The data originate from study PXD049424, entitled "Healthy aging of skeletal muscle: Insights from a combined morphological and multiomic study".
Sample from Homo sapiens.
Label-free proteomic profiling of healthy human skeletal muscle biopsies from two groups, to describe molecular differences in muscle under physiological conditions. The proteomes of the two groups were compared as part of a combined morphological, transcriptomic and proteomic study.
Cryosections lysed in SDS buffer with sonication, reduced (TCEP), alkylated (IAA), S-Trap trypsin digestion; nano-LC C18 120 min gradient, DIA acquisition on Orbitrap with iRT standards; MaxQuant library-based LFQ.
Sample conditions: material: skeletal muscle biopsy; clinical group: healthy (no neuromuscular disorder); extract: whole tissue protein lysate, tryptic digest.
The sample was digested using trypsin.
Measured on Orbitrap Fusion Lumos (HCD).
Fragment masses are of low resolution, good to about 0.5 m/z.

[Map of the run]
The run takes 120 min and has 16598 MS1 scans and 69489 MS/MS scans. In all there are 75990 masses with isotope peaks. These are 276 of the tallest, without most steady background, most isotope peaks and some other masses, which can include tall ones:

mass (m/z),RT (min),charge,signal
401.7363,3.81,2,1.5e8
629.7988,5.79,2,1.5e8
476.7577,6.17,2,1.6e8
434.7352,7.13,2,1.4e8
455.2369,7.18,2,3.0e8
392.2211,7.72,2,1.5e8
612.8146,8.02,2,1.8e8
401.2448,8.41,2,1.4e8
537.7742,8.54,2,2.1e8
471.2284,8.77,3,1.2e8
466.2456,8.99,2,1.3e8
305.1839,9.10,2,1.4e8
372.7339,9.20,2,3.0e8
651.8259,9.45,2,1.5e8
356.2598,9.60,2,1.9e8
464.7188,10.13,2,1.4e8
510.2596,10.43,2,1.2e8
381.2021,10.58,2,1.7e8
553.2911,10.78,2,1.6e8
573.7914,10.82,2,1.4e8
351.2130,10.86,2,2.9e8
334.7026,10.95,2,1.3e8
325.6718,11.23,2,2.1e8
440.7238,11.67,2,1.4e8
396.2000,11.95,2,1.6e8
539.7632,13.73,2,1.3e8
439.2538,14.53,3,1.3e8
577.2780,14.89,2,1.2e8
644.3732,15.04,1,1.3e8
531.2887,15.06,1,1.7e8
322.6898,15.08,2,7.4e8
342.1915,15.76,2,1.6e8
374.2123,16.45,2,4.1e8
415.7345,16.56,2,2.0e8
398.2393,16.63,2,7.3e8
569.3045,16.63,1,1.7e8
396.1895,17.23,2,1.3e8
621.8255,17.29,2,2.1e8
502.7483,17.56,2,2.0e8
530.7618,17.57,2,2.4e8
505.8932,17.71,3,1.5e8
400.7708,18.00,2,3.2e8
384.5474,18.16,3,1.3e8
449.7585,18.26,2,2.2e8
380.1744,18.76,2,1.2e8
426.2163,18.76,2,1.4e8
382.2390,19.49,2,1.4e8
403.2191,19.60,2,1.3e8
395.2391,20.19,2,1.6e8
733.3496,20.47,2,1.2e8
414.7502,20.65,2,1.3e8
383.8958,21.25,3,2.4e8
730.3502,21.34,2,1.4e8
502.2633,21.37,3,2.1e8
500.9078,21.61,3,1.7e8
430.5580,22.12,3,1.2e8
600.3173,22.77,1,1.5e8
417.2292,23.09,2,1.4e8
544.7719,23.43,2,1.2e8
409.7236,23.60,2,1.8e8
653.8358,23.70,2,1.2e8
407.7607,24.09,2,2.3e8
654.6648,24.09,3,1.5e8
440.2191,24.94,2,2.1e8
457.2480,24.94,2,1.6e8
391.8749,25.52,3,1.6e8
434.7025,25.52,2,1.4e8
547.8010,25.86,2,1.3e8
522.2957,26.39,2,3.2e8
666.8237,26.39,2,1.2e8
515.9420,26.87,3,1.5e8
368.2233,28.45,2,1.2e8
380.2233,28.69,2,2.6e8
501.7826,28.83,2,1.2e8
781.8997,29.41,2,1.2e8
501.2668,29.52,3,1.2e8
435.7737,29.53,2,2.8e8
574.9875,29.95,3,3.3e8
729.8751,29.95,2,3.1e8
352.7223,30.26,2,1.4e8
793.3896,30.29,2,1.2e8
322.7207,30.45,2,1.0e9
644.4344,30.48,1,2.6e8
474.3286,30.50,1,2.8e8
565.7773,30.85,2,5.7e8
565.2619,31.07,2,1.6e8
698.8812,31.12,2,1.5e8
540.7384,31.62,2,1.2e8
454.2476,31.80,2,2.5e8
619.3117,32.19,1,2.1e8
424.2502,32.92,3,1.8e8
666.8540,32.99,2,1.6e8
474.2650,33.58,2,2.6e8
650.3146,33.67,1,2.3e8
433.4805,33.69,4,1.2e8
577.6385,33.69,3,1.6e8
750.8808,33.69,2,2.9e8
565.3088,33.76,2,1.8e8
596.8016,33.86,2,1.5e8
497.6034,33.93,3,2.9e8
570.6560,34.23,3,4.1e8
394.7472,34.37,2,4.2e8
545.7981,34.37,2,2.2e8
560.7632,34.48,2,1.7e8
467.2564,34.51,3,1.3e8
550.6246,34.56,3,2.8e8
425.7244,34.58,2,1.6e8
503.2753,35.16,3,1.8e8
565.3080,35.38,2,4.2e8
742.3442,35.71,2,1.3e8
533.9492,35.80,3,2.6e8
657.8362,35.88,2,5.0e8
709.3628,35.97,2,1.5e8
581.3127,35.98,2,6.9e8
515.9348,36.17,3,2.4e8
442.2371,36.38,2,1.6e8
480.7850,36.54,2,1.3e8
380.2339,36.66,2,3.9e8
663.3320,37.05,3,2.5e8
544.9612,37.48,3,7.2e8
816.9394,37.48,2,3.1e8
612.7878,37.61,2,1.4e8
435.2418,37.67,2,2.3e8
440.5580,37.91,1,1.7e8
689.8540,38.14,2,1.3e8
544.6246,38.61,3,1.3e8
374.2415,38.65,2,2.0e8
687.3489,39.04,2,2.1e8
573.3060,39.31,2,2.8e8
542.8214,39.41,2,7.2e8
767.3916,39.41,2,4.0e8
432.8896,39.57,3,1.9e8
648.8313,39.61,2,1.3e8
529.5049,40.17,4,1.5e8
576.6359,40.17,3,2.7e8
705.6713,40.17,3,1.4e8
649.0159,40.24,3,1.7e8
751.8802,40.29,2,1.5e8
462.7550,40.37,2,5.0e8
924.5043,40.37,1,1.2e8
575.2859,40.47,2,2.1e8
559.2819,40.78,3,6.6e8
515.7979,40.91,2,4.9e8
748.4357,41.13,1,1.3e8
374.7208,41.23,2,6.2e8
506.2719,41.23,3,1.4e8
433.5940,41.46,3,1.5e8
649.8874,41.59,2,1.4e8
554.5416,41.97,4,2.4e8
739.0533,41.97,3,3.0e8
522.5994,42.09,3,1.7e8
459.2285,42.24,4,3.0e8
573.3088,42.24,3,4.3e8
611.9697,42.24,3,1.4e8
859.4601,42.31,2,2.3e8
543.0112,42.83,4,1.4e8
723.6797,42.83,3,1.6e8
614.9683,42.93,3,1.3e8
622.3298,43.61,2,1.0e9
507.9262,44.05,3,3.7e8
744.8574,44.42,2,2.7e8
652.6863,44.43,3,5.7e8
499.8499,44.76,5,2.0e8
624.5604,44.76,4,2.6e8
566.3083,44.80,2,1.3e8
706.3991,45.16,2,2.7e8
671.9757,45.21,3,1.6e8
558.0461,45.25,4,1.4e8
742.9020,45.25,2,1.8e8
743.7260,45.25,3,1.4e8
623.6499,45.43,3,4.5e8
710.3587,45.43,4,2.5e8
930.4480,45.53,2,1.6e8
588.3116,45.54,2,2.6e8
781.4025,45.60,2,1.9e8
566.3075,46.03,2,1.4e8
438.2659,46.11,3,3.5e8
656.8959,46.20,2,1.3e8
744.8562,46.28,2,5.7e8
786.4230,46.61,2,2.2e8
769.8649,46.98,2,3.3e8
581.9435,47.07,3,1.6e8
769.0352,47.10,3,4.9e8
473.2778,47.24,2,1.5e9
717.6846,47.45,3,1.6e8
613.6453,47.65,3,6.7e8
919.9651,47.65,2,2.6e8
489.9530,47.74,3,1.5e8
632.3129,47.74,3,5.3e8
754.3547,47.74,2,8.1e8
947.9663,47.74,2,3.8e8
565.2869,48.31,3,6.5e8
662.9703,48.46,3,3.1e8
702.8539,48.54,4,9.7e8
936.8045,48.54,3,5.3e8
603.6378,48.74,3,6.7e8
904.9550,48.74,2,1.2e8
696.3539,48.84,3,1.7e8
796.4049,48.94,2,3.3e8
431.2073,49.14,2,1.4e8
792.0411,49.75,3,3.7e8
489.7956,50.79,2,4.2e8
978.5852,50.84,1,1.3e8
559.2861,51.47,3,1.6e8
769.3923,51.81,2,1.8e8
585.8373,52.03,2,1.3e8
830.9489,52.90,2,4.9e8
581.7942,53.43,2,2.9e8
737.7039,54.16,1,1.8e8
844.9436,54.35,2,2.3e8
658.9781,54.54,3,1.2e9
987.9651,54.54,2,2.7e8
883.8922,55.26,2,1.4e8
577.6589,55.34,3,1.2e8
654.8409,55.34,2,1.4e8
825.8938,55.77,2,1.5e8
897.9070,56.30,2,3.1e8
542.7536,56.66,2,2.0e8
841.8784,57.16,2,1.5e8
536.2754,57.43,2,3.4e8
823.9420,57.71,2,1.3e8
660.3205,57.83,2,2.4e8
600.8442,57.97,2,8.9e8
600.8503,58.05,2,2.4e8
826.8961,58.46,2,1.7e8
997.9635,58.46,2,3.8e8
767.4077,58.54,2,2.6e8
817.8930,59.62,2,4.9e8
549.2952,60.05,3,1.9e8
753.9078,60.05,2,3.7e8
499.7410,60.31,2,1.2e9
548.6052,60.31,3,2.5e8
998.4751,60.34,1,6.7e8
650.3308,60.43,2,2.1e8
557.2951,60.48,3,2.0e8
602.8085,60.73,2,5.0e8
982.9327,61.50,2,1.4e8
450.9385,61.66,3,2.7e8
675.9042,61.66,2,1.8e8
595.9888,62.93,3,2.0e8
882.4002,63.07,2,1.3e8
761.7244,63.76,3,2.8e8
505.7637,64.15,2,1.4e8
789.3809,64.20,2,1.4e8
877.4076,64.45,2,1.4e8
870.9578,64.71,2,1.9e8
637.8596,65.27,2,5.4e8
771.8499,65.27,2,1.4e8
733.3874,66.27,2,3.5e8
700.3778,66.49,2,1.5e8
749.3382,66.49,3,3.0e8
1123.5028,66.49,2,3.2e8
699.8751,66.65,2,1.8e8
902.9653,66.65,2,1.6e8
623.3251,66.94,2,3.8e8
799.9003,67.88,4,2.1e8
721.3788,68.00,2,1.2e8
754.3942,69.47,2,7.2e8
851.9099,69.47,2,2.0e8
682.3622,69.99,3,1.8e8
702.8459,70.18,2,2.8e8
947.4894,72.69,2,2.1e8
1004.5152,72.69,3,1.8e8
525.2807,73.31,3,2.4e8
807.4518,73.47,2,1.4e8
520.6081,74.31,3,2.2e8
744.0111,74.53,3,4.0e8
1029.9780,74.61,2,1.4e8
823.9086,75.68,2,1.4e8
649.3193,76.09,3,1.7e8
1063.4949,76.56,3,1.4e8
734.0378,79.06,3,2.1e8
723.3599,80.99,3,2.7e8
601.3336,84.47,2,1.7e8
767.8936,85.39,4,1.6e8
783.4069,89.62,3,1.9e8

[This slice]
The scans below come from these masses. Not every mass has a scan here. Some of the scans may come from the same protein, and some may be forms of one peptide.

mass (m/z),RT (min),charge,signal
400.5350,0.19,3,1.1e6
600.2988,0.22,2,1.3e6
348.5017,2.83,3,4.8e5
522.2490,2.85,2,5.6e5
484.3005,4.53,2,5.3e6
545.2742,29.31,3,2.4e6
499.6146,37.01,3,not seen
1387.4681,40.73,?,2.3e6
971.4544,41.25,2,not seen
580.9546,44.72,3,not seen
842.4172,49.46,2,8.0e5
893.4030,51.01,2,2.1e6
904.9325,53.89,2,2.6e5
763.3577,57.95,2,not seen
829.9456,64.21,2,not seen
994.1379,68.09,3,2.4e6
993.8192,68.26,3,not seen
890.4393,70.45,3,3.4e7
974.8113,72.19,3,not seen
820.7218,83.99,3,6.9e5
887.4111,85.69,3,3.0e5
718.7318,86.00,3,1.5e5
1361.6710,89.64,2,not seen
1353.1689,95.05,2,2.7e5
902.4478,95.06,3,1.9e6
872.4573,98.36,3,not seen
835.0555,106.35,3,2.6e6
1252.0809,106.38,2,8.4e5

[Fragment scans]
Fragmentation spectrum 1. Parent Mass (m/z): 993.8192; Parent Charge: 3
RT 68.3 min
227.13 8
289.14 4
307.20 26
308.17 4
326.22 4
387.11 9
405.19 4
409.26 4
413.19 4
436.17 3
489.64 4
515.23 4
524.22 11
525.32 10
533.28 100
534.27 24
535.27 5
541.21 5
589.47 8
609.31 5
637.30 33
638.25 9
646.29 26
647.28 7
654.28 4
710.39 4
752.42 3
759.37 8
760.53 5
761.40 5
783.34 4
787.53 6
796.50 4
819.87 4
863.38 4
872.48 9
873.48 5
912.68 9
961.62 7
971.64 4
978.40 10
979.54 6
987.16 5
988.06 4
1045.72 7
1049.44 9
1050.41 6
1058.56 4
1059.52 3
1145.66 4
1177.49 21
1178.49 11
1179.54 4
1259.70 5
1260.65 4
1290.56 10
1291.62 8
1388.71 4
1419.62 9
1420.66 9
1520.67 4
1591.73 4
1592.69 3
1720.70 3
Suggested sequence: DGVHDIPEDAQLETAENSSVIIIPEC(+57.02)K
P(correct): 90%
Source protein: Titin (TTN, Q8WZ42)
Fragment annotation:
307.20	y2
436.17	y3
533.28	y4
646.29	y5
759.37	y6
872.48	y7
971.64	y8
1058.56	y9
1145.66	y10
1259.70	y11
1388.71	y12
409.26	b4
524.22	b5
637.30	b6
863.38	b8
978.40	b9
489.64	b9++
1049.44	b10
1177.49	b11
589.47	b11++
1290.56	b12
1419.62	b13
710.39	b13++
1520.67	b14
1591.73	b15
796.50	b15++
1720.70	b16
961.62	b18++
289.14	y2-H2O
515.23	y4-H2O
787.53	b15-H2O++
609.31	a6
534.27	y4 M+1
638.25	b6 M+1
647.28	y5 M+1
760.53	y6 M+1
873.48	y7 M+1
979.54	b9 M+1
1050.41	b10 M+1
1178.49	b11 M+1
1260.65	y11 M+1
1291.62	b12 M+1
1420.66	b13 M+1
1592.69	b15 M+1

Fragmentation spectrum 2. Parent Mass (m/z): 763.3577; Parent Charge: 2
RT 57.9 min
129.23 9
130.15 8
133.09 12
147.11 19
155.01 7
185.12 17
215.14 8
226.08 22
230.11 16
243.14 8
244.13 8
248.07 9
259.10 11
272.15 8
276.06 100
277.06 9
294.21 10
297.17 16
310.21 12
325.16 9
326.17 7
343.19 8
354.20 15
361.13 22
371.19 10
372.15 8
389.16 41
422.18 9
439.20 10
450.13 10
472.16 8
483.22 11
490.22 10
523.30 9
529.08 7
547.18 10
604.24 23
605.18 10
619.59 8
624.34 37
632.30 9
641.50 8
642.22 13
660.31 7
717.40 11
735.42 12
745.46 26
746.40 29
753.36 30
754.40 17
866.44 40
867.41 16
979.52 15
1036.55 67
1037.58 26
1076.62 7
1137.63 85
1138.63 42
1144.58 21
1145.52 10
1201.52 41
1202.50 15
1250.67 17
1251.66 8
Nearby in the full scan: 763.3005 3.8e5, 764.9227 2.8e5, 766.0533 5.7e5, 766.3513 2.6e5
Suggested sequence: C(+57.02)DITGLLEGQEYK
P(correct): 90%
Source protein: Titin (TTN, Q8WZ42)
Fragment annotation:
147.11	y1
310.21	y2
439.20	y3
624.34	y5
753.36	y6
866.44	y7
979.52	y8
1036.55	y9
1137.63	y10
1250.67	y11
276.06	b2
389.16	b3
490.22	b4
547.18	b5
660.31	b6
422.18	y3-NH3
371.19	b3-H2O
472.16	b4-H2O
529.08	b5-H2O
642.22	b6-H2O
133.09	a1
248.07	a2
361.13	a3
632.30	a6
867.41	y7 M+1
1037.58	y9 M+1
1138.63	y10 M+1
1251.66	y11 M+1

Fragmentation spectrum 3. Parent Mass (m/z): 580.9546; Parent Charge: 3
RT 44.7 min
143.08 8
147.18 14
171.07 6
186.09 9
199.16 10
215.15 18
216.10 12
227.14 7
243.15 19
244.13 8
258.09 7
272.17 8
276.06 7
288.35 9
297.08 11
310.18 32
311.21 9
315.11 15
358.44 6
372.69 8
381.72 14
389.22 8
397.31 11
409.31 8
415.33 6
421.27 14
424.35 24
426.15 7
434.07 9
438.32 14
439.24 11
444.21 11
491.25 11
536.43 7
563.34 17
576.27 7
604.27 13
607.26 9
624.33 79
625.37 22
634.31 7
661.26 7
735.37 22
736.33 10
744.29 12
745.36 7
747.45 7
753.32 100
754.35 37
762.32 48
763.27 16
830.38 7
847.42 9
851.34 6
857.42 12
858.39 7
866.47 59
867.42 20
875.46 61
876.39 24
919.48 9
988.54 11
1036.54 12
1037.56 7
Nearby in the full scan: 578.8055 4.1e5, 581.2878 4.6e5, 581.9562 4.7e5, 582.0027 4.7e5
Relative to scan 2, this peptide measures about 215.14 Da heavier. Shared peaks include that scan's y1, y2, y3, y5, y6, y7 and y9. Moved by the same mass: scan 2's b2 to 491.25 (b4 here), b3 to 604.27 (b5 here), b5 to 762.32 (b7 here), b6 to 875.46 (b8 here).
Suggested sequence: SKC(+57.02)DITGLLEGQEYK
P(correct): 99%
Source protein: Titin (TTN, Q8WZ42)
Fragment annotation:
147.18	y1
310.18	y2
439.24	y3
624.33	y5
753.32	y6
866.47	y7
434.07	y7++
1036.54	y9
491.25	b4
604.27	b5
762.32	b7
381.72	b7++
875.46	b8
438.32	b8++
988.54	b9
421.27	y3-H2O
607.26	y5-NH3
735.37	y6-H2O
199.16	b2-NH3
372.69	b7-H2O++
857.42	b8-H2O
576.27	a5
625.37	y5 M+1
754.35	y6 M+1
763.27	b7 M+1
867.42	y7 M+1
876.39	b8 M+1
1037.56	y9 M+1

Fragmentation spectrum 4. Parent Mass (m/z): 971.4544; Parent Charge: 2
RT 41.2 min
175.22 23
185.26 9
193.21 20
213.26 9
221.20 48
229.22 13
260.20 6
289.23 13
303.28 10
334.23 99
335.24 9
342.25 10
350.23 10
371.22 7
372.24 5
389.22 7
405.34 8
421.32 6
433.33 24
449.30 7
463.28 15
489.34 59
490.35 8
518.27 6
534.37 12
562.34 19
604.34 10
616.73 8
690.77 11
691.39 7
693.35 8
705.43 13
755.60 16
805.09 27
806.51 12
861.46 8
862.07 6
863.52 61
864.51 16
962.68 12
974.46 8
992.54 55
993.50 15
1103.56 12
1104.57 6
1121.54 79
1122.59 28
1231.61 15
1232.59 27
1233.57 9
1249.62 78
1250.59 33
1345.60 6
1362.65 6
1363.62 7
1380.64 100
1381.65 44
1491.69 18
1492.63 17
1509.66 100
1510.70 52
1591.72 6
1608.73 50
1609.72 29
Suggested sequence: GYIVEMQEEGTTDWKR
P(correct): 99%
Source protein: Titin (TTN, Q8WZ42)
Fragment annotation:
175.22	y1
303.28	y2
489.34	y3
604.34	y4
705.43	y5
806.51	y6
863.52	y7
992.54	y8
1121.54	y9
1249.62	y10
1380.64	y11
690.77	y11++
1509.66	y12
755.60	y12++
1608.73	y13
805.09	y13++
861.46	y14++
221.20	b2
334.23	b3
433.33	b4
562.34	b5
693.35	b6
974.46	y8-H2O
1103.56	y9-H2O
1231.61	y10-H2O
1232.59	y10-NH3
1362.65	y11-H2O
1363.62	y11-NH3
1491.69	y12-H2O
1591.72	y13-NH3
193.21	a2
405.34	a4
534.37	a5
962.68	precursor-H2O++
490.35	y3 M+1
864.51	y7 M+1
993.50	y8 M+1
1122.59	y9 M+1
1233.57	y10-NH3 M+1
1250.59	y10 M+1
1381.65	y11 M+1
1492.63	y12-H2O M+1
1510.70	y12 M+1
1609.72	y13 M+1

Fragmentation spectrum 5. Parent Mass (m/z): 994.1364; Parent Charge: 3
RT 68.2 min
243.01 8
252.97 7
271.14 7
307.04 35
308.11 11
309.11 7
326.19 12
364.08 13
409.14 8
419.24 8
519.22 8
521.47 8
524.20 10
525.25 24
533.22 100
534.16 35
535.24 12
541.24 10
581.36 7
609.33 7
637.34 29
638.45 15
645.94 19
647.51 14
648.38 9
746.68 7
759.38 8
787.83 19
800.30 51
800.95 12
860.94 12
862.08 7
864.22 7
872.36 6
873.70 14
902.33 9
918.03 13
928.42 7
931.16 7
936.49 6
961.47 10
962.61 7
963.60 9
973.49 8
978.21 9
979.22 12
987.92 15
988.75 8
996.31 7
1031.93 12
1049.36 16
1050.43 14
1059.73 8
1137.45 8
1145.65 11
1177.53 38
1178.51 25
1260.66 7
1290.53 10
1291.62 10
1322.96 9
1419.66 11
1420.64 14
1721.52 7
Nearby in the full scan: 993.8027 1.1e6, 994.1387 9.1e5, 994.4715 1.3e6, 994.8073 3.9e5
Compared with scan 1, this peptide measures about 0.95 Da heavier. Shared peaks include scan 1's b11, b12, b13, y2, y4, y6, y7 and y10.
Suggested sequence: DGVHDIPEDAQLETAEN(+0.98)SSVIIIPEC(+57.02)K
P(correct): 70%
Could also be: DGVHDIPEDAQ(+0.98)LETAENSSVIIIPEC(+57.02)K (5%)
Source protein: Titin (TTN, Q8WZ42), if the peptide is right
Fragment annotation under the best match:
307.04	y2
533.22	y4
759.38	y6
872.36	y7
1145.65	y10
1260.66	y11
902.33	y16++
1059.73	y19++
409.14	b4
524.20	b5
637.34	b6
978.21	b9
1049.36	b10
525.25	b10++
1177.53	b11
1290.53	b12
645.94	b12++
1419.66	b13
860.94	b16++
419.24	y3-NH3
996.31	b19-H2O++
609.33	a6
787.83	b15-NH3++ or b15-H2O++
534.16	y4 M+1
638.45	b6 M+1
1178.51	b11 M+1
1291.62	b12 M+1

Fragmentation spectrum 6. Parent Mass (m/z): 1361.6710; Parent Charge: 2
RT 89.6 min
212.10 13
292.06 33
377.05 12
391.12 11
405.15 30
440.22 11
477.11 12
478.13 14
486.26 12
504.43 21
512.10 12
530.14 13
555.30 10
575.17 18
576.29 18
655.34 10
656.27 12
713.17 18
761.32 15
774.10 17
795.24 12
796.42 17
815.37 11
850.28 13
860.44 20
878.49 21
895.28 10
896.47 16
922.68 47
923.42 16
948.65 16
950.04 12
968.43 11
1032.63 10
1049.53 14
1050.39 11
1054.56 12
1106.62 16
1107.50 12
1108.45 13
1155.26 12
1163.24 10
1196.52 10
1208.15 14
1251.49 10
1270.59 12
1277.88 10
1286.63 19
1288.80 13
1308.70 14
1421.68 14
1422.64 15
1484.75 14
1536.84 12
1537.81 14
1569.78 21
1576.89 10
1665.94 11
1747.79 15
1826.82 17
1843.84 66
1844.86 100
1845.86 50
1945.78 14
Suggested sequence: GSM(+15.99)LVSWTPPLDNGGSPITGYWLEK selected as M+1
P(correct): 60%
Could also be: GSM(+15.99)LVSWTPPLDN(+0.98)GGSPITGYWLEK (30%)
Source protein: Titin (TTN, Q8WZ42)
Fragment annotation under the best match:
575.17	y4
795.24	y6
896.47	y7
1106.62	y9
1421.68	y13
1536.84	y14
1843.84	y17
922.68	y17++
292.06	b3
405.15	b4
504.43	b5
878.49	b8
1826.82	y17-NH3
486.26	b5-H2O
860.44	b8-H2O
1054.56	b10-H2O
377.05	a4
850.28	a8
1107.50	y9 M+1
1422.64	y13 M+1
1537.81	y14 M+1

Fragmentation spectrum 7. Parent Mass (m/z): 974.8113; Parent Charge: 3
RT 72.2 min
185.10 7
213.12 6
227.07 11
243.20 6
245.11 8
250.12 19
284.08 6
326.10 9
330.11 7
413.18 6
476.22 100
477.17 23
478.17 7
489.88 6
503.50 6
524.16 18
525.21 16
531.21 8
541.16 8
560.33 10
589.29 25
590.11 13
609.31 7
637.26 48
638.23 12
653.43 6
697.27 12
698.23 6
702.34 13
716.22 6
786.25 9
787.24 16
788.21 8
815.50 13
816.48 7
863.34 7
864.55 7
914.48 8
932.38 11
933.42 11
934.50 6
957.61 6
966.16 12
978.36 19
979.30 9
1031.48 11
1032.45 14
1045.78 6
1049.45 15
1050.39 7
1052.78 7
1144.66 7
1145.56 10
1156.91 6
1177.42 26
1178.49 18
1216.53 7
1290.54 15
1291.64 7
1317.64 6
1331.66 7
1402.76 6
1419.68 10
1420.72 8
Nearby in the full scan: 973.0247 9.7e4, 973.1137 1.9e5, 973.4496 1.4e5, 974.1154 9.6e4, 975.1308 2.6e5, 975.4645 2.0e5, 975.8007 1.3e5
Relative to scan 1, this peptide measures about 57.02 Da lighter. Recurring here: that scan's b6, b8, b9, b9++, b10, b11, b12 and b13. Moved by the same mass: scan 1's y2 to 250.12, y4 to 476.22, y5 to 589.29, y6 to 702.34, y7 to 815.50.
Suggested sequence: DGVHDIPEDAQLETAENSSVIIIPECK
P(correct): 99%
Source protein: Titin (TTN, Q8WZ42)
Fragment annotation:
250.12	y2
476.22	y4
589.29	y5
702.34	y6
815.50	y7
914.48	y8
1331.66	y12
1402.76	y13
524.16	b5
637.26	b6
863.34	b8
978.36	b9
489.88	b9++
1049.45	b10
1177.42	b11
1290.54	b12
1419.68	b13
864.55	y16-H2O++
716.22	b7-H2O
1031.48	b10-H2O
1032.45	b10-NH3
787.24	b15-H2O++
609.31	a6
477.17	y4 M+1
638.23	b6 M+1
816.48	y7 M+1
979.30	b9 M+1
1050.39	b10 M+1
1178.49	b11 M+1
1291.64	b12 M+1
1420.72	b13 M+1

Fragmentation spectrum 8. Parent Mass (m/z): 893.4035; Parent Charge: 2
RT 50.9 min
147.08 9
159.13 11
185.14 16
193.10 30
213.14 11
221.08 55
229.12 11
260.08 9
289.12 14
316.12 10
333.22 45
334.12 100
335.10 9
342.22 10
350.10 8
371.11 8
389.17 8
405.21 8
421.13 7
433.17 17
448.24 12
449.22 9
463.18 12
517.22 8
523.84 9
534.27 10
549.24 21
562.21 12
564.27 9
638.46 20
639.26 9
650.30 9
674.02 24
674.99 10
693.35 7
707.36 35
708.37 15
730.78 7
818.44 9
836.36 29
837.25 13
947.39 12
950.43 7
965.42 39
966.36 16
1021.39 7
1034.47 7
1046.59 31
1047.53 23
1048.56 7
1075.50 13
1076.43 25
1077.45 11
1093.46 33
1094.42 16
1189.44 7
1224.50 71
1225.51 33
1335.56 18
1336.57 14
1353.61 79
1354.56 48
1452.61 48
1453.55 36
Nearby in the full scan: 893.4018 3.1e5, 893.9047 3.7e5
Compared with scan 4, this peptide measures about 156.10 Da lighter. Recurring here: that scan's b2, b3, b4, b5 and b6. Shifted by that mass: that scan's y2 to 147.08 (y1 here), y3 to 333.22 (y2 here), y4 to 448.24 (y3 here), y5 to 549.24 (y4 here), y6 to 650.30 (y5 here).
Suggested sequence: GYIVEMQEEGTTDWK
P(correct): 99%
Source protein: Titin (TTN, Q8WZ42)
Fragment annotation:
147.08	y1
333.22	y2
448.24	y3
549.24	y4
650.30	y5
707.36	y6
836.36	y7
965.42	y8
1093.46	y9
1224.50	y10
1353.61	y11
1452.61	y12
221.08	b2
334.12	b3
433.17	b4
562.21	b5
693.35	b6
950.43	b8
818.44	y7-H2O
947.39	y8-H2O
1075.50	y9-H2O
1076.43	y9-NH3
1335.56	y11-H2O
193.10	a2
405.21	a4
534.27	a5
316.12	b3-H2O or y2-NH3
159.13	imm(W)
708.37	y6 M+1
837.25	y7 M+1
966.36	y8 M+1
1077.45	y9-NH3 M+1
1094.42	y9 M+1
1225.51	y10 M+1
1354.56	y11 M+1

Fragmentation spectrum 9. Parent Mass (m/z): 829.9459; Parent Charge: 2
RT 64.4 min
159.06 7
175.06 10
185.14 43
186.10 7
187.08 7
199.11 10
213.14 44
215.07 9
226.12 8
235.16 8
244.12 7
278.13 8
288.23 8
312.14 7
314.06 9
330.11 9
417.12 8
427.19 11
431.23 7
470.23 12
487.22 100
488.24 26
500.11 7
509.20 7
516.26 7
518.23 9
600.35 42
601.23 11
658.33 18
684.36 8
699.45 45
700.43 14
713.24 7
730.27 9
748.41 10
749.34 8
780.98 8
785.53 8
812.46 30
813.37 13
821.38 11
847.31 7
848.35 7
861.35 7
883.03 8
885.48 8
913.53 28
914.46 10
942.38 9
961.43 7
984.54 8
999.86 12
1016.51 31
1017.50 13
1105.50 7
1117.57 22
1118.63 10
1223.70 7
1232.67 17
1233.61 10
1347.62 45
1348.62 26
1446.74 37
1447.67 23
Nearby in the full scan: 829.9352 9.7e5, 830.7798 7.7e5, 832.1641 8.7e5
Suggested sequence: LVVDDTCTLVIPQSR
P(correct): 99%
Source protein: Titin (TTN, Q8WZ42)
Fragment annotation:
175.06	y1
487.22	y4
600.35	y5
699.45	y6
812.46	y7
913.53	y8
1016.51	y9
1117.57	y10
1232.67	y11
1347.62	y12
1446.74	y13
213.14	b2
312.14	b3
427.19	b4
847.31	b8
244.12	y2-H2O
470.23	y4-NH3
942.38	b9-H2O
185.14	a2
488.24	y4 M+1
601.23	y5 M+1
700.43	y6 M+1
813.37	y7 M+1
914.46	y8 M+1
1017.50	y9 M+1
1118.63	y10 M+1
1233.61	y11 M+1
1348.62	y12 M+1
1447.67	y13 M+1

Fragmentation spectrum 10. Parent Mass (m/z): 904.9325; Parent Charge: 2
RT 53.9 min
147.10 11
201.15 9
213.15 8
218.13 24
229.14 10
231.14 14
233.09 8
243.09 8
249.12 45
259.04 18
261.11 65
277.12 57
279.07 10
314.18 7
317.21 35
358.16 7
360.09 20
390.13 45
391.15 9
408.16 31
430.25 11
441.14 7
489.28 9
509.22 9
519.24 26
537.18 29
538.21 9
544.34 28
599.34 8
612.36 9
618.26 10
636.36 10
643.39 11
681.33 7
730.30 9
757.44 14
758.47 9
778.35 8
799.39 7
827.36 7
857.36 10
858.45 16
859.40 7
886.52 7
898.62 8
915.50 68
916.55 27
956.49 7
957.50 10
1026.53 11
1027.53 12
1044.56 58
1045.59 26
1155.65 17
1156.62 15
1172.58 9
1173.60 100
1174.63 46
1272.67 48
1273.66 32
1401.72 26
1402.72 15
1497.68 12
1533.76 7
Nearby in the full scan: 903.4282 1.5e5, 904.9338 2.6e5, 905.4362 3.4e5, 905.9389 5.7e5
Suggested sequence: EFMEVEEGTNVNIVAK
P(correct): 90%
Source protein: Titin (TTN, Q8WZ42)
Fragment annotation:
147.10	y1
218.13	y2
317.21	y3
430.25	y4
544.34	y5
643.39	y6
757.44	y7
858.45	y8
915.50	y9
1044.56	y10
1173.60	y11
1272.67	y12
1401.72	y13
277.12	b2
408.16	b3
537.18	b4
636.36	b5
201.15	y2-NH3
898.62	y9-NH3
1026.53	y10-H2O
1027.53	y10-NH3
1155.65	y11-H2O
259.04	b2-H2O
390.13	b3-H2O
519.24	b4-H2O
618.26	b5-H2O
249.12	a2
509.22	a4
391.15	b3-H2O M+1
538.21	b4 M+1
859.40	y8 M+1
916.55	y9 M+1
1045.59	y10 M+1
1174.63	y11 M+1
1273.66	y12 M+1
1402.72	y13 M+1

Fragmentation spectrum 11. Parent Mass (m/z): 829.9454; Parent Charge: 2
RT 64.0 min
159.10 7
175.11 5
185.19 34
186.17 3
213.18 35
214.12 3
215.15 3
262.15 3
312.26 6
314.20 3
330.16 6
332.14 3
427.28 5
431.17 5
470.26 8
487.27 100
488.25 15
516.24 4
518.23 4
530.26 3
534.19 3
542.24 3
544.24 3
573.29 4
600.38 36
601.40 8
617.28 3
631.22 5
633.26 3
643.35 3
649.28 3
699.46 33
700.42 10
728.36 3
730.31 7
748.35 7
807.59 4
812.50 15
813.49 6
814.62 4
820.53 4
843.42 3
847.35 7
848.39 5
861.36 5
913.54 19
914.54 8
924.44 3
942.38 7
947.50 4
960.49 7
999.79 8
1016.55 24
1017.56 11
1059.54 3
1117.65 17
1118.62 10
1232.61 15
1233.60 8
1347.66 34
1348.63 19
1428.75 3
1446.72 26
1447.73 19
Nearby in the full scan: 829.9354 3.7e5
Same precursor as scan 9 and at about the same time. The peaks in common include that scan's y6, y7, y8, y9, y10, y11, y12 and y13.
Suggested sequence: LVVDDTCTLVIPQSR
P(correct): 99%
Source protein: Titin (TTN, Q8WZ42)
Fragment annotation:
175.11	y1
262.15	y2
487.27	y4
600.38	y5
699.46	y6
812.50	y7
913.54	y8
1016.55	y9
1117.65	y10
1232.61	y11
1347.66	y12
1446.72	y13
213.18	b2
312.26	b3
427.28	b4
542.24	b5
643.35	b6
847.35	b8
960.49	b9
1059.54	b10
470.26	y4-NH3
1428.75	y13-H2O
728.36	b7-H2O
942.38	b9-H2O
185.19	a2
488.25	y4 M+1
601.40	y5 M+1
700.42	y6 M+1
813.49	y7 M+1
848.39	b8 M+1
914.54	y8 M+1
1017.56	y9 M+1
1118.62	y10 M+1
1233.60	y11 M+1
1348.63	y12 M+1
1447.73	y13 M+1

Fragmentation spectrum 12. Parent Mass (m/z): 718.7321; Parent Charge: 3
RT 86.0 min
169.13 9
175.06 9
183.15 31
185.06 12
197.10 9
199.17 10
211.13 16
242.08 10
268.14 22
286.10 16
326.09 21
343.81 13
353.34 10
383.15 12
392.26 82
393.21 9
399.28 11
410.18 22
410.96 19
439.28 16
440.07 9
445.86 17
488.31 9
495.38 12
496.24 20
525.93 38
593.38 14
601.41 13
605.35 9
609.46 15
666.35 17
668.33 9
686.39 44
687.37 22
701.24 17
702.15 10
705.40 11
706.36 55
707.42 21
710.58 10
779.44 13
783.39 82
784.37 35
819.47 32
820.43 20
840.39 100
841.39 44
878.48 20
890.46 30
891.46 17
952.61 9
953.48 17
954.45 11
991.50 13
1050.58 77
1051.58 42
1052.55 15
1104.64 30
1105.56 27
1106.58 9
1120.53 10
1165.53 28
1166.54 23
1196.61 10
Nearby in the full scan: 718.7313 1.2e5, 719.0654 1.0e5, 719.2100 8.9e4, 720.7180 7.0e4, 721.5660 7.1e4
Suggested sequence: PVEIGPILAVDPLGPPTSPER
P(correct): 99%
Source protein: Titin (TTN, Q8WZ42)
Fragment annotation:
175.06	y1
488.31	y4
343.81	y6++
783.39	y7
392.26	y7++
840.39	y8
953.48	y9
1050.58	y10
525.93	y10++
1165.53	y11
197.10	b2
326.09	b3
439.28	b4
496.24	b5
593.38	b6
706.36	b7
819.47	b8
890.46	b9
495.38	b10++
1104.64	b11
601.41	b12++
286.10	y2-H2O
383.15	y3-H2O
169.13	a2
668.33	y13++ or y6-H2O
686.39	y6 or b14++
707.42	b7 M+1
784.37	y7 M+1
820.43	b8 M+1
841.39	y8 M+1
891.46	b9 M+1
954.45	y9 M+1
1051.58	y10 M+1
1105.56	b11 M+1
1166.54	y11 M+1

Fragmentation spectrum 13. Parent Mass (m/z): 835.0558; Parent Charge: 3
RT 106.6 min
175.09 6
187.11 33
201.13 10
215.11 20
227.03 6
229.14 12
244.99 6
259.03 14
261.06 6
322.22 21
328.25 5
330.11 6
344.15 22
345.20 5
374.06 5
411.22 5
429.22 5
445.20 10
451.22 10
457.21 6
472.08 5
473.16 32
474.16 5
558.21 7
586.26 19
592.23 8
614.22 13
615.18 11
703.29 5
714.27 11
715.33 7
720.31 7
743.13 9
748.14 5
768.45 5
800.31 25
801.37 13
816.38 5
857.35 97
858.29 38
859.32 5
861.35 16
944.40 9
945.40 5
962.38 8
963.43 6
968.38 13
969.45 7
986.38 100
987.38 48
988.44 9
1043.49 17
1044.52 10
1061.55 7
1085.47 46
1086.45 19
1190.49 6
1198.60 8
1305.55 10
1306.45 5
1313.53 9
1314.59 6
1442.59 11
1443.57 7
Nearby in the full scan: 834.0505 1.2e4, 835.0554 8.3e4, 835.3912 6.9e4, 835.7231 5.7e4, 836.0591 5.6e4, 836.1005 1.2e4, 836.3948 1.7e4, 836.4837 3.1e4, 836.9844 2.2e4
Suggested sequence: DVEELQFTVEDLVEGGEYEFR
P(correct): 99%
Source protein: Titin (TTN, Q8WZ42)
Fragment annotation:
175.09	y1
322.22	y2
451.22	y3
614.22	y4
800.31	y6
857.35	y7
429.22	y7++
986.38	y8
1085.47	y9
1198.60	y10
1313.53	y11
1442.59	y12
215.11	b2
344.15	b3
473.16	b4
586.26	b5
714.27	b6
861.35	b7
962.38	b8
1061.55	b9
1190.49	b10
1305.55	b11
968.38	y8-H2O
944.40	b8-H2O
1043.49	b9-H2O
187.11	a2
445.20	a4
558.21	a5
474.16	b4 M+1
801.37	y6 M+1
858.29	y7 M+1
963.43	b8 M+1
987.38	y8 M+1
1044.52	b9-H2O M+1
1086.45	y9 M+1
1306.45	b11 M+1
1314.59	y11 M+1
1443.57	y12 M+1

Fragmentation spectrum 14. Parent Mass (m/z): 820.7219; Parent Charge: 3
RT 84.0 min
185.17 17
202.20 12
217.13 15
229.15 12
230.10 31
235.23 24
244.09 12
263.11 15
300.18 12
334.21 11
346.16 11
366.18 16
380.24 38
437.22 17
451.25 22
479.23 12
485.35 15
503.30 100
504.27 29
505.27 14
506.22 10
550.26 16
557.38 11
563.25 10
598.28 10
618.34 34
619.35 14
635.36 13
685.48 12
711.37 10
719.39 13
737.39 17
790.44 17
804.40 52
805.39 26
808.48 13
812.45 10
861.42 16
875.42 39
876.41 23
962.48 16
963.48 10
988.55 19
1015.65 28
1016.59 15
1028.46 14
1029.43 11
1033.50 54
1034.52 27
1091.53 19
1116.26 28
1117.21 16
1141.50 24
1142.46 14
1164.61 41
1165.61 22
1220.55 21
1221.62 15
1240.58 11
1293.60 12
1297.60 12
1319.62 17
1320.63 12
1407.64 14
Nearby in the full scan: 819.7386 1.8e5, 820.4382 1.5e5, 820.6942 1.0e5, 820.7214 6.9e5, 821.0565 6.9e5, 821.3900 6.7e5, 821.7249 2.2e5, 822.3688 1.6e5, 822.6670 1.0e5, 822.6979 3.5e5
Suggested sequence: NDGGSPVTHYIVECLAWDPTGTK
P(correct): 99%
Source protein: Titin (TTN, Q8WZ42)
Fragment annotation:
503.30	y5
618.34	y6
804.40	y7
875.42	y8
988.55	y9
1091.53	y10
1220.55	y11
1319.62	y12
1015.65	y18++
1116.26	y21++
230.10	b2
1028.46	b10
1141.50	b11
1240.58	b12
685.48	b13++
1164.61	y22-H2O++
504.27	y5 M+1
619.35	y6 M+1
805.39	y7 M+1
876.41	y8 M+1
1029.43	b10 M+1
1142.46	b11 M+1
1221.62	y11 M+1
1320.63	y12 M+1

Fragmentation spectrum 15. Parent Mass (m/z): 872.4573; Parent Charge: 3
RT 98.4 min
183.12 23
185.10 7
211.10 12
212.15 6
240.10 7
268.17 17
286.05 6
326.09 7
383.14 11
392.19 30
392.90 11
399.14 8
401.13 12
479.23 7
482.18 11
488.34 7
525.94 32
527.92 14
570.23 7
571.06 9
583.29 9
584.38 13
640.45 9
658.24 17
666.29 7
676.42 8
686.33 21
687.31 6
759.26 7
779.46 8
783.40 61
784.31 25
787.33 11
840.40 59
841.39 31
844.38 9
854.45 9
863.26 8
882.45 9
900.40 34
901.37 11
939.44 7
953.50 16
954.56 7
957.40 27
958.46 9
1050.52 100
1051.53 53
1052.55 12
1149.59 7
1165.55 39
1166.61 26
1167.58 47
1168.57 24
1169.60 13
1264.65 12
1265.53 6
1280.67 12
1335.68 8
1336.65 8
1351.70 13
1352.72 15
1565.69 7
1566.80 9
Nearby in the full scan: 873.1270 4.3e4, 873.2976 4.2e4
Compared with scan 12, the neutral mass is about 461.18 Da heavier. Recurring here: that scan's y4, y7, y7++, y8, y9, y10, y10++ and y11. Moved by the same mass: that scan's b2 to 658.24 (b7 here), b3 to 787.33 (b8 here), b4 to 900.40 (b9 here), b5 to 957.40 (b10 here), b7 to 1167.58 (b12 here).
Suggested sequence: FGCGPPVEIGPILAVDPLGPPTSPER
P(correct): 99%
Source protein: Titin (TTN, Q8WZ42)
Fragment annotation:
401.13	y3
488.34	y4
686.33	y6
783.40	y7
392.19	y7++
840.40	y8
953.50	y9
1050.52	y10
525.94	y10++
1165.55	y11
583.29	y11++
1264.65	y12
1335.68	y13
183.12	b4++
658.24	b7
787.33	b8
900.40	b9
957.40	b10
479.23	b10++
527.92	b11++
1167.58	b12
584.38	b12++
1280.67	b13
1351.70	b14
676.42	b14++
1565.69	b16
286.05	y2-H2O
383.14	y3-H2O
882.45	b9-H2O
939.44	b10-H2O
1149.59	b12-H2O
759.26	a8
687.31	y6 M+1
784.31	y7 M+1
841.39	y8 M+1
901.37	b9 M+1
954.56	y9 M+1
958.46	b10 M+1
1051.53	y10 M+1
1166.61	y11 M+1
1168.57	b12 M+1
1265.53	y12 M+1
1336.65	y13 M+1

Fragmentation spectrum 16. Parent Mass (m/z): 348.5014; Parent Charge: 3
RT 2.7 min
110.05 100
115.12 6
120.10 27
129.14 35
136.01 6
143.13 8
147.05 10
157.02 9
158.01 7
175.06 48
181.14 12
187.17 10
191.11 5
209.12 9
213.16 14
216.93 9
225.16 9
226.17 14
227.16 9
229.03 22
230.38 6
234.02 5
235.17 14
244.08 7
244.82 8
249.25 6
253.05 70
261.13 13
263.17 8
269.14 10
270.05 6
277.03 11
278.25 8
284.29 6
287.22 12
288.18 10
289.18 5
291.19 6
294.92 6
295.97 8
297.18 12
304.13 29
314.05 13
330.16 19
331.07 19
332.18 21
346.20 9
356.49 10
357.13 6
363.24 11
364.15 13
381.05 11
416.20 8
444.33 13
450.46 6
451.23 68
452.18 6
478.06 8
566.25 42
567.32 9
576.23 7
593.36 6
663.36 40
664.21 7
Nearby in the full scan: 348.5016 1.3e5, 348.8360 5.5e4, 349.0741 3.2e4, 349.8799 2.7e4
Suggested sequence: HDKPDFER
P(correct): 99%
Source protein: Titin (TTN, Q8WZ42)
Fragment annotation:
175.06	y1
304.13	y2
451.23	y3
226.17	y3++
566.25	y4
663.36	y5
332.18	y5++
253.05	b2
191.11	b3++
593.36	b5
297.18	b5++
364.15	b3-NH3
576.23	b5-NH3
225.16	a2
110.05	imm(H)
120.10	imm(F)
452.18	y3 M+1
567.32	y4 M+1
664.21	y5 M+1

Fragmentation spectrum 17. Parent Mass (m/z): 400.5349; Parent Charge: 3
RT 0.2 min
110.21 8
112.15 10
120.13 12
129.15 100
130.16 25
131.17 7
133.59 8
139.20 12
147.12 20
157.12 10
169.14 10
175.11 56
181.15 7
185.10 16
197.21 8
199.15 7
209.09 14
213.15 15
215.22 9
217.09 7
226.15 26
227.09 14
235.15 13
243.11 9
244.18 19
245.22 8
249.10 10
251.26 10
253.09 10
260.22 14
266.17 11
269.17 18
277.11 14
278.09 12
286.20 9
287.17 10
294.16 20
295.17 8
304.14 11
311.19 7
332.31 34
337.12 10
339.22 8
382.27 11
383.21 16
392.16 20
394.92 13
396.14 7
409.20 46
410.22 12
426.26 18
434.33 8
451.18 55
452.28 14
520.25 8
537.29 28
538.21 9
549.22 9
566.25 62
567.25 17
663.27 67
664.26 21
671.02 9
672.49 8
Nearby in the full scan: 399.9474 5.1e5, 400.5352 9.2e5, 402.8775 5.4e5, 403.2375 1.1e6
Against scan 16, this peptide measures about 156.10 Da heavier. The peaks in common include scan 16's y1, y2, y3, y4, y5 and y5++. Moved by the same mass, divided by the ion's charge: that scan's b2 to 409.20 (b3 here), b3++ to 269.17 (b4++ here).
Suggested sequence: RHDKPDFER
P(correct): 99%
Source protein: Titin (TTN, Q8WZ42)
Fragment annotation:
175.11	y1
304.14	y2
451.18	y3
566.25	y4
663.27	y5
332.31	y5++
294.16	b2
409.20	b3
537.29	b4
269.17	b4++
157.12	y1-H2O
287.17	y2-NH3
277.11	b2-NH3
392.16	b3-NH3
520.25	b4-NH3
129.15	a1
266.17	a2
110.21	imm(H)
120.13	imm(F)
410.22	b3 M+1
452.28	y3 M+1
538.21	b4 M+1
567.25	y4 M+1
664.26	y5 M+1

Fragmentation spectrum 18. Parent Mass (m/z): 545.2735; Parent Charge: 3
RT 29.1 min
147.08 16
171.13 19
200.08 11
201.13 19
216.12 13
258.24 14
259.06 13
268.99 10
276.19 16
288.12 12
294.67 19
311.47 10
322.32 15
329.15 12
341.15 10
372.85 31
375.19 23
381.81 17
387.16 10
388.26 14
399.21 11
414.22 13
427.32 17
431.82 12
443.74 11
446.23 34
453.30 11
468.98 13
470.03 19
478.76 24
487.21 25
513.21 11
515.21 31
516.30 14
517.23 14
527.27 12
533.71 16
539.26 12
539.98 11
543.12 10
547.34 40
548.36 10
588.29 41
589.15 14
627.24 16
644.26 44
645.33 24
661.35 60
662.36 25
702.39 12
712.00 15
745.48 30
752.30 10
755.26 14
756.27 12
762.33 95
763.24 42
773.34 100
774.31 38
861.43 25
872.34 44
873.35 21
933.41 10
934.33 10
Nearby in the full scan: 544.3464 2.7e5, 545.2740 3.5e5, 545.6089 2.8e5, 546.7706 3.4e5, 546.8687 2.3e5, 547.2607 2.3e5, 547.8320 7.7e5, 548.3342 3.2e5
Suggested sequence: KAEWEEVTNTAVEK
P(correct): 99%
Source protein: Titin (TTN, Q8WZ42)
Fragment annotation:
147.08	y1
276.19	y2
375.19	y3
446.23	y4
547.34	y5
661.35	y6
762.33	y7
381.81	y7++
861.43	y8
200.08	b2
329.15	b3
515.21	b4
258.24	b4++
644.26	b5
773.34	b6
387.16	b6++
872.34	b7
372.85	y7-H2O++
627.24	b5-NH3
755.26	b6-H2O
539.26	precursor-H2O+++
516.30	b4 M+1
548.36	y5 M+1
645.33	b5 M+1
662.36	y6 M+1
763.24	y7 M+1
774.31	b6 M+1
873.35	b7 M+1

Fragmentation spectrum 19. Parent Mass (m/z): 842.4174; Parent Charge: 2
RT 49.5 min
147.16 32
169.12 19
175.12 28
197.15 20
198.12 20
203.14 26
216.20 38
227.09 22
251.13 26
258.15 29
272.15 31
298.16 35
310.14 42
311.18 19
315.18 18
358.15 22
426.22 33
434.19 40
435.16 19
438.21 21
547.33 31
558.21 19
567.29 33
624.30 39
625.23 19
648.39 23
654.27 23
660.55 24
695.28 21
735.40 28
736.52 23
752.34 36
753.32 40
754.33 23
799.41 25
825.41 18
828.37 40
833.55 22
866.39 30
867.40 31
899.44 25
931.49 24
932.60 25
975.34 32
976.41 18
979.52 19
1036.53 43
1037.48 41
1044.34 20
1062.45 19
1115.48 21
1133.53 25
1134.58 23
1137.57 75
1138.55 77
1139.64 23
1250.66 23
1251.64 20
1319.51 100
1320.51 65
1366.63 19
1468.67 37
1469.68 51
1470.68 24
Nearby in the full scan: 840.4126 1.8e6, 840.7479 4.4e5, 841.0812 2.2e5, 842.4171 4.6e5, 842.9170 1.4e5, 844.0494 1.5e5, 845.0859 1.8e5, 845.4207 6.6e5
Against scan 3, this peptide measures about 57.02 Da lighter. Recurring here: scan 3's y1, y2, y5, y6, y7 and y9. Moved by the same mass: scan 3's b4 to 434.19, b5 to 547.33, b9 to 931.49.
Suggested sequence: SKCDITGLLEGQEYK
P(correct): 99%
Source protein: Titin (TTN, Q8WZ42)
Fragment annotation:
147.16	y1
310.14	y2
567.29	y4
624.30	y5
753.32	y6
866.39	y7
979.52	y8
1036.53	y9
1137.57	y10
1250.66	y11
1468.67	y13
216.20	b2
434.19	b4
547.33	b5
648.39	b6
931.49	b9
198.12	b2-H2O
833.55	precursor-H2O++
625.23	y5 M+1
754.33	y6 M+1
1251.64	y11 M+1

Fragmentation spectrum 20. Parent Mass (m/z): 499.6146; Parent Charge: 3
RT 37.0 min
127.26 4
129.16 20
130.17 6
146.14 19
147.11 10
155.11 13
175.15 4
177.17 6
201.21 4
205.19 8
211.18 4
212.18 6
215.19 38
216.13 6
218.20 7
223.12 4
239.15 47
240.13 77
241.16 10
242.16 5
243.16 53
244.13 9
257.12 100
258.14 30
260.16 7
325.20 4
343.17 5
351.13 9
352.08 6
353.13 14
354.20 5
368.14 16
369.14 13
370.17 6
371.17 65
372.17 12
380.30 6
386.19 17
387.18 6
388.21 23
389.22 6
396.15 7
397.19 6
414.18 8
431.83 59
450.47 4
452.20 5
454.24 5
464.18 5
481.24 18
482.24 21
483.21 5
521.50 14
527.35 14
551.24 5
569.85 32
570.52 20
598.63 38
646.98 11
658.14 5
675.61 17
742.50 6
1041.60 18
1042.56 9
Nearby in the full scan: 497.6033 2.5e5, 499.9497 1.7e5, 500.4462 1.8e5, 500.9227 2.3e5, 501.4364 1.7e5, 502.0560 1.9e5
Suggested sequence: FGPGPPCVSKPLVAK
P(correct): 99%
Source protein: Titin (TTN, Q8WZ42)
Fragment annotation:
218.20	y2
527.35	y5
742.50	y7
1041.60	y10
521.50	y10++
569.85	y11++
598.63	y12++
646.98	y13++
431.83	y13+++
675.61	y14++
205.19	b2
129.16	y1-H2O
201.21	y2-NH3
177.17	a2
1042.56	y10 M+1

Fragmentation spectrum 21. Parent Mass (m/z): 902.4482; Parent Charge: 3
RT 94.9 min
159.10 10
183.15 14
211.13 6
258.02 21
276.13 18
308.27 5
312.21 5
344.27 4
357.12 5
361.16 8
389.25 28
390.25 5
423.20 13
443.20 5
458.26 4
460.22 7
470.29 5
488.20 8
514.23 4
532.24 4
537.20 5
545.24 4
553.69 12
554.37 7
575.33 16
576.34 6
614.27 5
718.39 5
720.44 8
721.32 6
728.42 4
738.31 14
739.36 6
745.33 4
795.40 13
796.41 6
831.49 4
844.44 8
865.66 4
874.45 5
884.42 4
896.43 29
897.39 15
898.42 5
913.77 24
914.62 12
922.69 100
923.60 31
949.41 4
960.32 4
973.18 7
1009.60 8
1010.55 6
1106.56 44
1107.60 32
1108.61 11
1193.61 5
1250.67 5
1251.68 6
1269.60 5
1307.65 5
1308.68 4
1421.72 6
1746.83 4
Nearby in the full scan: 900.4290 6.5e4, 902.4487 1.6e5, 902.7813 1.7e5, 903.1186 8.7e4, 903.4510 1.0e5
Suggested sequence: GSMLVSWTPPLDNGGSPITGYWLEK
P(correct): 99%
Source protein: Titin (TTN, Q8WZ42)
Fragment annotation:
389.25	y3
738.31	y5
795.40	y6
896.43	y7
1009.60	y8
1106.56	y9
553.69	y9++
1193.61	y10
1250.67	y11
1307.65	y12
1421.72	y13
1746.83	y16
922.69	y17++
973.18	y18++
488.20	b5
728.42	b14++
720.44	y5-H2O
470.29	b5-H2O
844.44	b8-H2O
361.16	a4
460.22	a5
258.02	b3-H2O or y2-H2O
276.13	y2 or b3
575.33	y4 or b6
913.77	y17-H2O++ or y17-NH3++
159.10	imm(W)
390.25	y3 M+1
739.36	y5 M+1
796.41	y6 M+1
897.39	y7 M+1
1010.55	y8 M+1
1107.60	y9 M+1
1308.68	y12 M+1

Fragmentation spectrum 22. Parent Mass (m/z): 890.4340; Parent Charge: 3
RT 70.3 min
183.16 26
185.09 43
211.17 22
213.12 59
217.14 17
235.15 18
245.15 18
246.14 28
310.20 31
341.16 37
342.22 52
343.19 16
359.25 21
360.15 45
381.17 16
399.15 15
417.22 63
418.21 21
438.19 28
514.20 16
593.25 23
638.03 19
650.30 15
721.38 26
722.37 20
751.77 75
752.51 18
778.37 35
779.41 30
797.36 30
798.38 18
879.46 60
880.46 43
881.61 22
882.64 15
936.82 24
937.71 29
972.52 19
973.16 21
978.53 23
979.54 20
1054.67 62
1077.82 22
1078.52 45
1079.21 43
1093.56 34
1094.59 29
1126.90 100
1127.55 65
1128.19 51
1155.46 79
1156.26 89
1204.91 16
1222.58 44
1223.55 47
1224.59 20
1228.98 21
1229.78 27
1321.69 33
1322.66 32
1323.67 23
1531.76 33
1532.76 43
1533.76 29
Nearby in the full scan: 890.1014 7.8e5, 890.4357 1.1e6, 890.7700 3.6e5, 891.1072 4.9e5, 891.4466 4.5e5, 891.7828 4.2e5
Suggested sequence: DPFGPPDAPDKPIVEDVTSN(+0.98)SMLVK
P(correct): 45%
Source protein: Titin (TTN, Q8WZ42), if the peptide is right
Fragment annotation:
246.14	y2
359.25	y3
779.41	y7
880.46	y8
979.54	y9
1094.59	y10
1223.55	y11
1532.76	y14
972.52	y18++
1078.52	y20++
1126.90	y21++
751.77	y21+++
1155.46	y22++
1228.98	y23++
213.12	b2
360.15	b3
417.22	b4
514.20	b5
797.36	b8
1156.26	b22++
399.15	b4-H2O
593.25	b6-H2O
185.09	a2
342.22	y3-NH3 or b3-H2O
936.82	y17++ or b18-H2O++
418.21	b4 M+1
798.38	b8 M+1
881.61	y8 M+1
1224.59	y11 M+1
1533.76	y14 M+1

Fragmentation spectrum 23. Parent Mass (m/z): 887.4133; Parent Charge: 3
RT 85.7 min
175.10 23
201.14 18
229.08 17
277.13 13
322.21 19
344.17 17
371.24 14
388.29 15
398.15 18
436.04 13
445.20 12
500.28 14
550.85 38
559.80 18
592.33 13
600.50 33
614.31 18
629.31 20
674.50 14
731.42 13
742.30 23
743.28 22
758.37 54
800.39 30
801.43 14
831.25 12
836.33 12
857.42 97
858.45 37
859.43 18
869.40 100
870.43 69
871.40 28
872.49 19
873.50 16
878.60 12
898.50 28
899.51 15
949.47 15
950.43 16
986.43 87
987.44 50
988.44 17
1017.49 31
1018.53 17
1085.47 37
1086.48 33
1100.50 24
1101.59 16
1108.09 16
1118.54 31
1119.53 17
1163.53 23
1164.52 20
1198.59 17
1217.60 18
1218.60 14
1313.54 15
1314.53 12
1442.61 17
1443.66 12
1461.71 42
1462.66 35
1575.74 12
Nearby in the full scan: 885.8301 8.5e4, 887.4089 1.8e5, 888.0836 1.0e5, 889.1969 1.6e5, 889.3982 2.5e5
Suggested sequence: RDVEELQFTVEDLVEGGEYEFR selected as M+1
P(correct): 70%
Could also be: RDVEELQ(+0.98)FTVEDLVEGGEYEFR (5%)
Source protein: Titin (TTN, Q8WZ42), if the peptide is right
Fragment annotation under the best match:
175.10	y1
322.21	y2
614.31	y4
800.39	y6
857.42	y7
986.43	y8
1085.47	y9
1198.59	y10
1313.54	y11
1442.61	y12
371.24	b3
500.28	b4
629.31	b5
742.30	b6
436.04	b7++
1017.49	b8
1118.54	b9
559.80	b9++
1217.60	b10
1461.71	b12
731.42	b12++
1100.50	b9-H2O
801.43	y6 M+1
858.45	y7 M+1
987.44	y8 M+1
1018.53	b8 M+1
1101.59	b9-H2O M+1
1119.53	b9 M+1
1218.60	b10 M+1
1314.53	y11 M+1
1443.66	y12 M+1
1462.66	b12 M+1

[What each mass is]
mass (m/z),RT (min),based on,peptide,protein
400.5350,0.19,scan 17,RHDKPDFER,TTN
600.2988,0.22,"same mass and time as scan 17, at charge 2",RHDKPDFER,TTN
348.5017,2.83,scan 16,HDKPDFER,TTN
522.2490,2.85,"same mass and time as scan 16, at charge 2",HDKPDFER,TTN
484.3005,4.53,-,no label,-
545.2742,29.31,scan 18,KAEWEEVTNTAVEK,TTN
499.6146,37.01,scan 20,FGPGPPCVSKPLVAK,TTN
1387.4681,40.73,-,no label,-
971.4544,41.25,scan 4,GYIVEMQEEGTTDWKR,TTN
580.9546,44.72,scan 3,SKC(+57.02)DITGLLEGQEYK,TTN
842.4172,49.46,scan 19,SKCDITGLLEGQEYK,TTN
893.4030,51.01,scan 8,GYIVEMQEEGTTDWK,TTN
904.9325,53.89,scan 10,EFMEVEEGTNVNIVAK,TTN
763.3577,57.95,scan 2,C(+57.02)DITGLLEGQEYK,TTN
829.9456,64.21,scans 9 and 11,LVVDDTCTLVIPQSR,TTN
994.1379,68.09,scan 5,DGVHDIPEDAQLETAEN(+0.98)SSVIIIPEC(+57.02)K (uncertain),"TTN, if the peptide is right"
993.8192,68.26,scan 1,DGVHDIPEDAQLETAENSSVIIIPEC(+57.02)K,TTN
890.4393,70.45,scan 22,DPFGPPDAPDKPIVEDVTSN(+0.98)SMLVK (only a guess),"TTN, if the peptide is right"
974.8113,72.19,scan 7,DGVHDIPEDAQLETAENSSVIIIPECK,TTN
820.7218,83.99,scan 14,NDGGSPVTHYIVECLAWDPTGTK,TTN
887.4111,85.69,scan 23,RDVEELQFTVEDLVEGGEYEFR selected as M+1 (uncertain),"TTN, if the peptide is right"
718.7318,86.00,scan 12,PVEIGPILAVDPLGPPTSPER,TTN
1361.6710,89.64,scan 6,GSM(+15.99)LVSWTPPLDNGGSPITGYWLEK selected as M+1 (uncertain),TTN
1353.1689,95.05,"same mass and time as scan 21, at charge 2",GSMLVSWTPPLDNGGSPITGYWLEK,TTN
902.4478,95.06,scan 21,GSMLVSWTPPLDNGGSPITGYWLEK,TTN
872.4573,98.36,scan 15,FGCGPPVEIGPILAVDPLGPPTSPER,TTN
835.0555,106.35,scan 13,DVEELQFTVEDLVEGGEYEFR,TTN
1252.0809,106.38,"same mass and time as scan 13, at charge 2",DVEELQFTVEDLVEGGEYEFR,TTN

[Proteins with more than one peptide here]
- Scans 1, 2, 3, 4, 6, 7, 8, 9, 10, 11, 12, 13, 14, 15, 16, 17, 18, 19, 20 and 21: 16 peptides of Titin (TTN, Q8WZ42). These scans cover residues 15810-15824, 16179-16193, 16202-16227, 16262-16270, 16470-16483, 16540-16564, 16665-16680, 16783-16809, 16964-16986, 16997-17017, 17051-17066 and 17100-17114 of its 34350 residues. Scans 5, 22 and 23 may belong here too.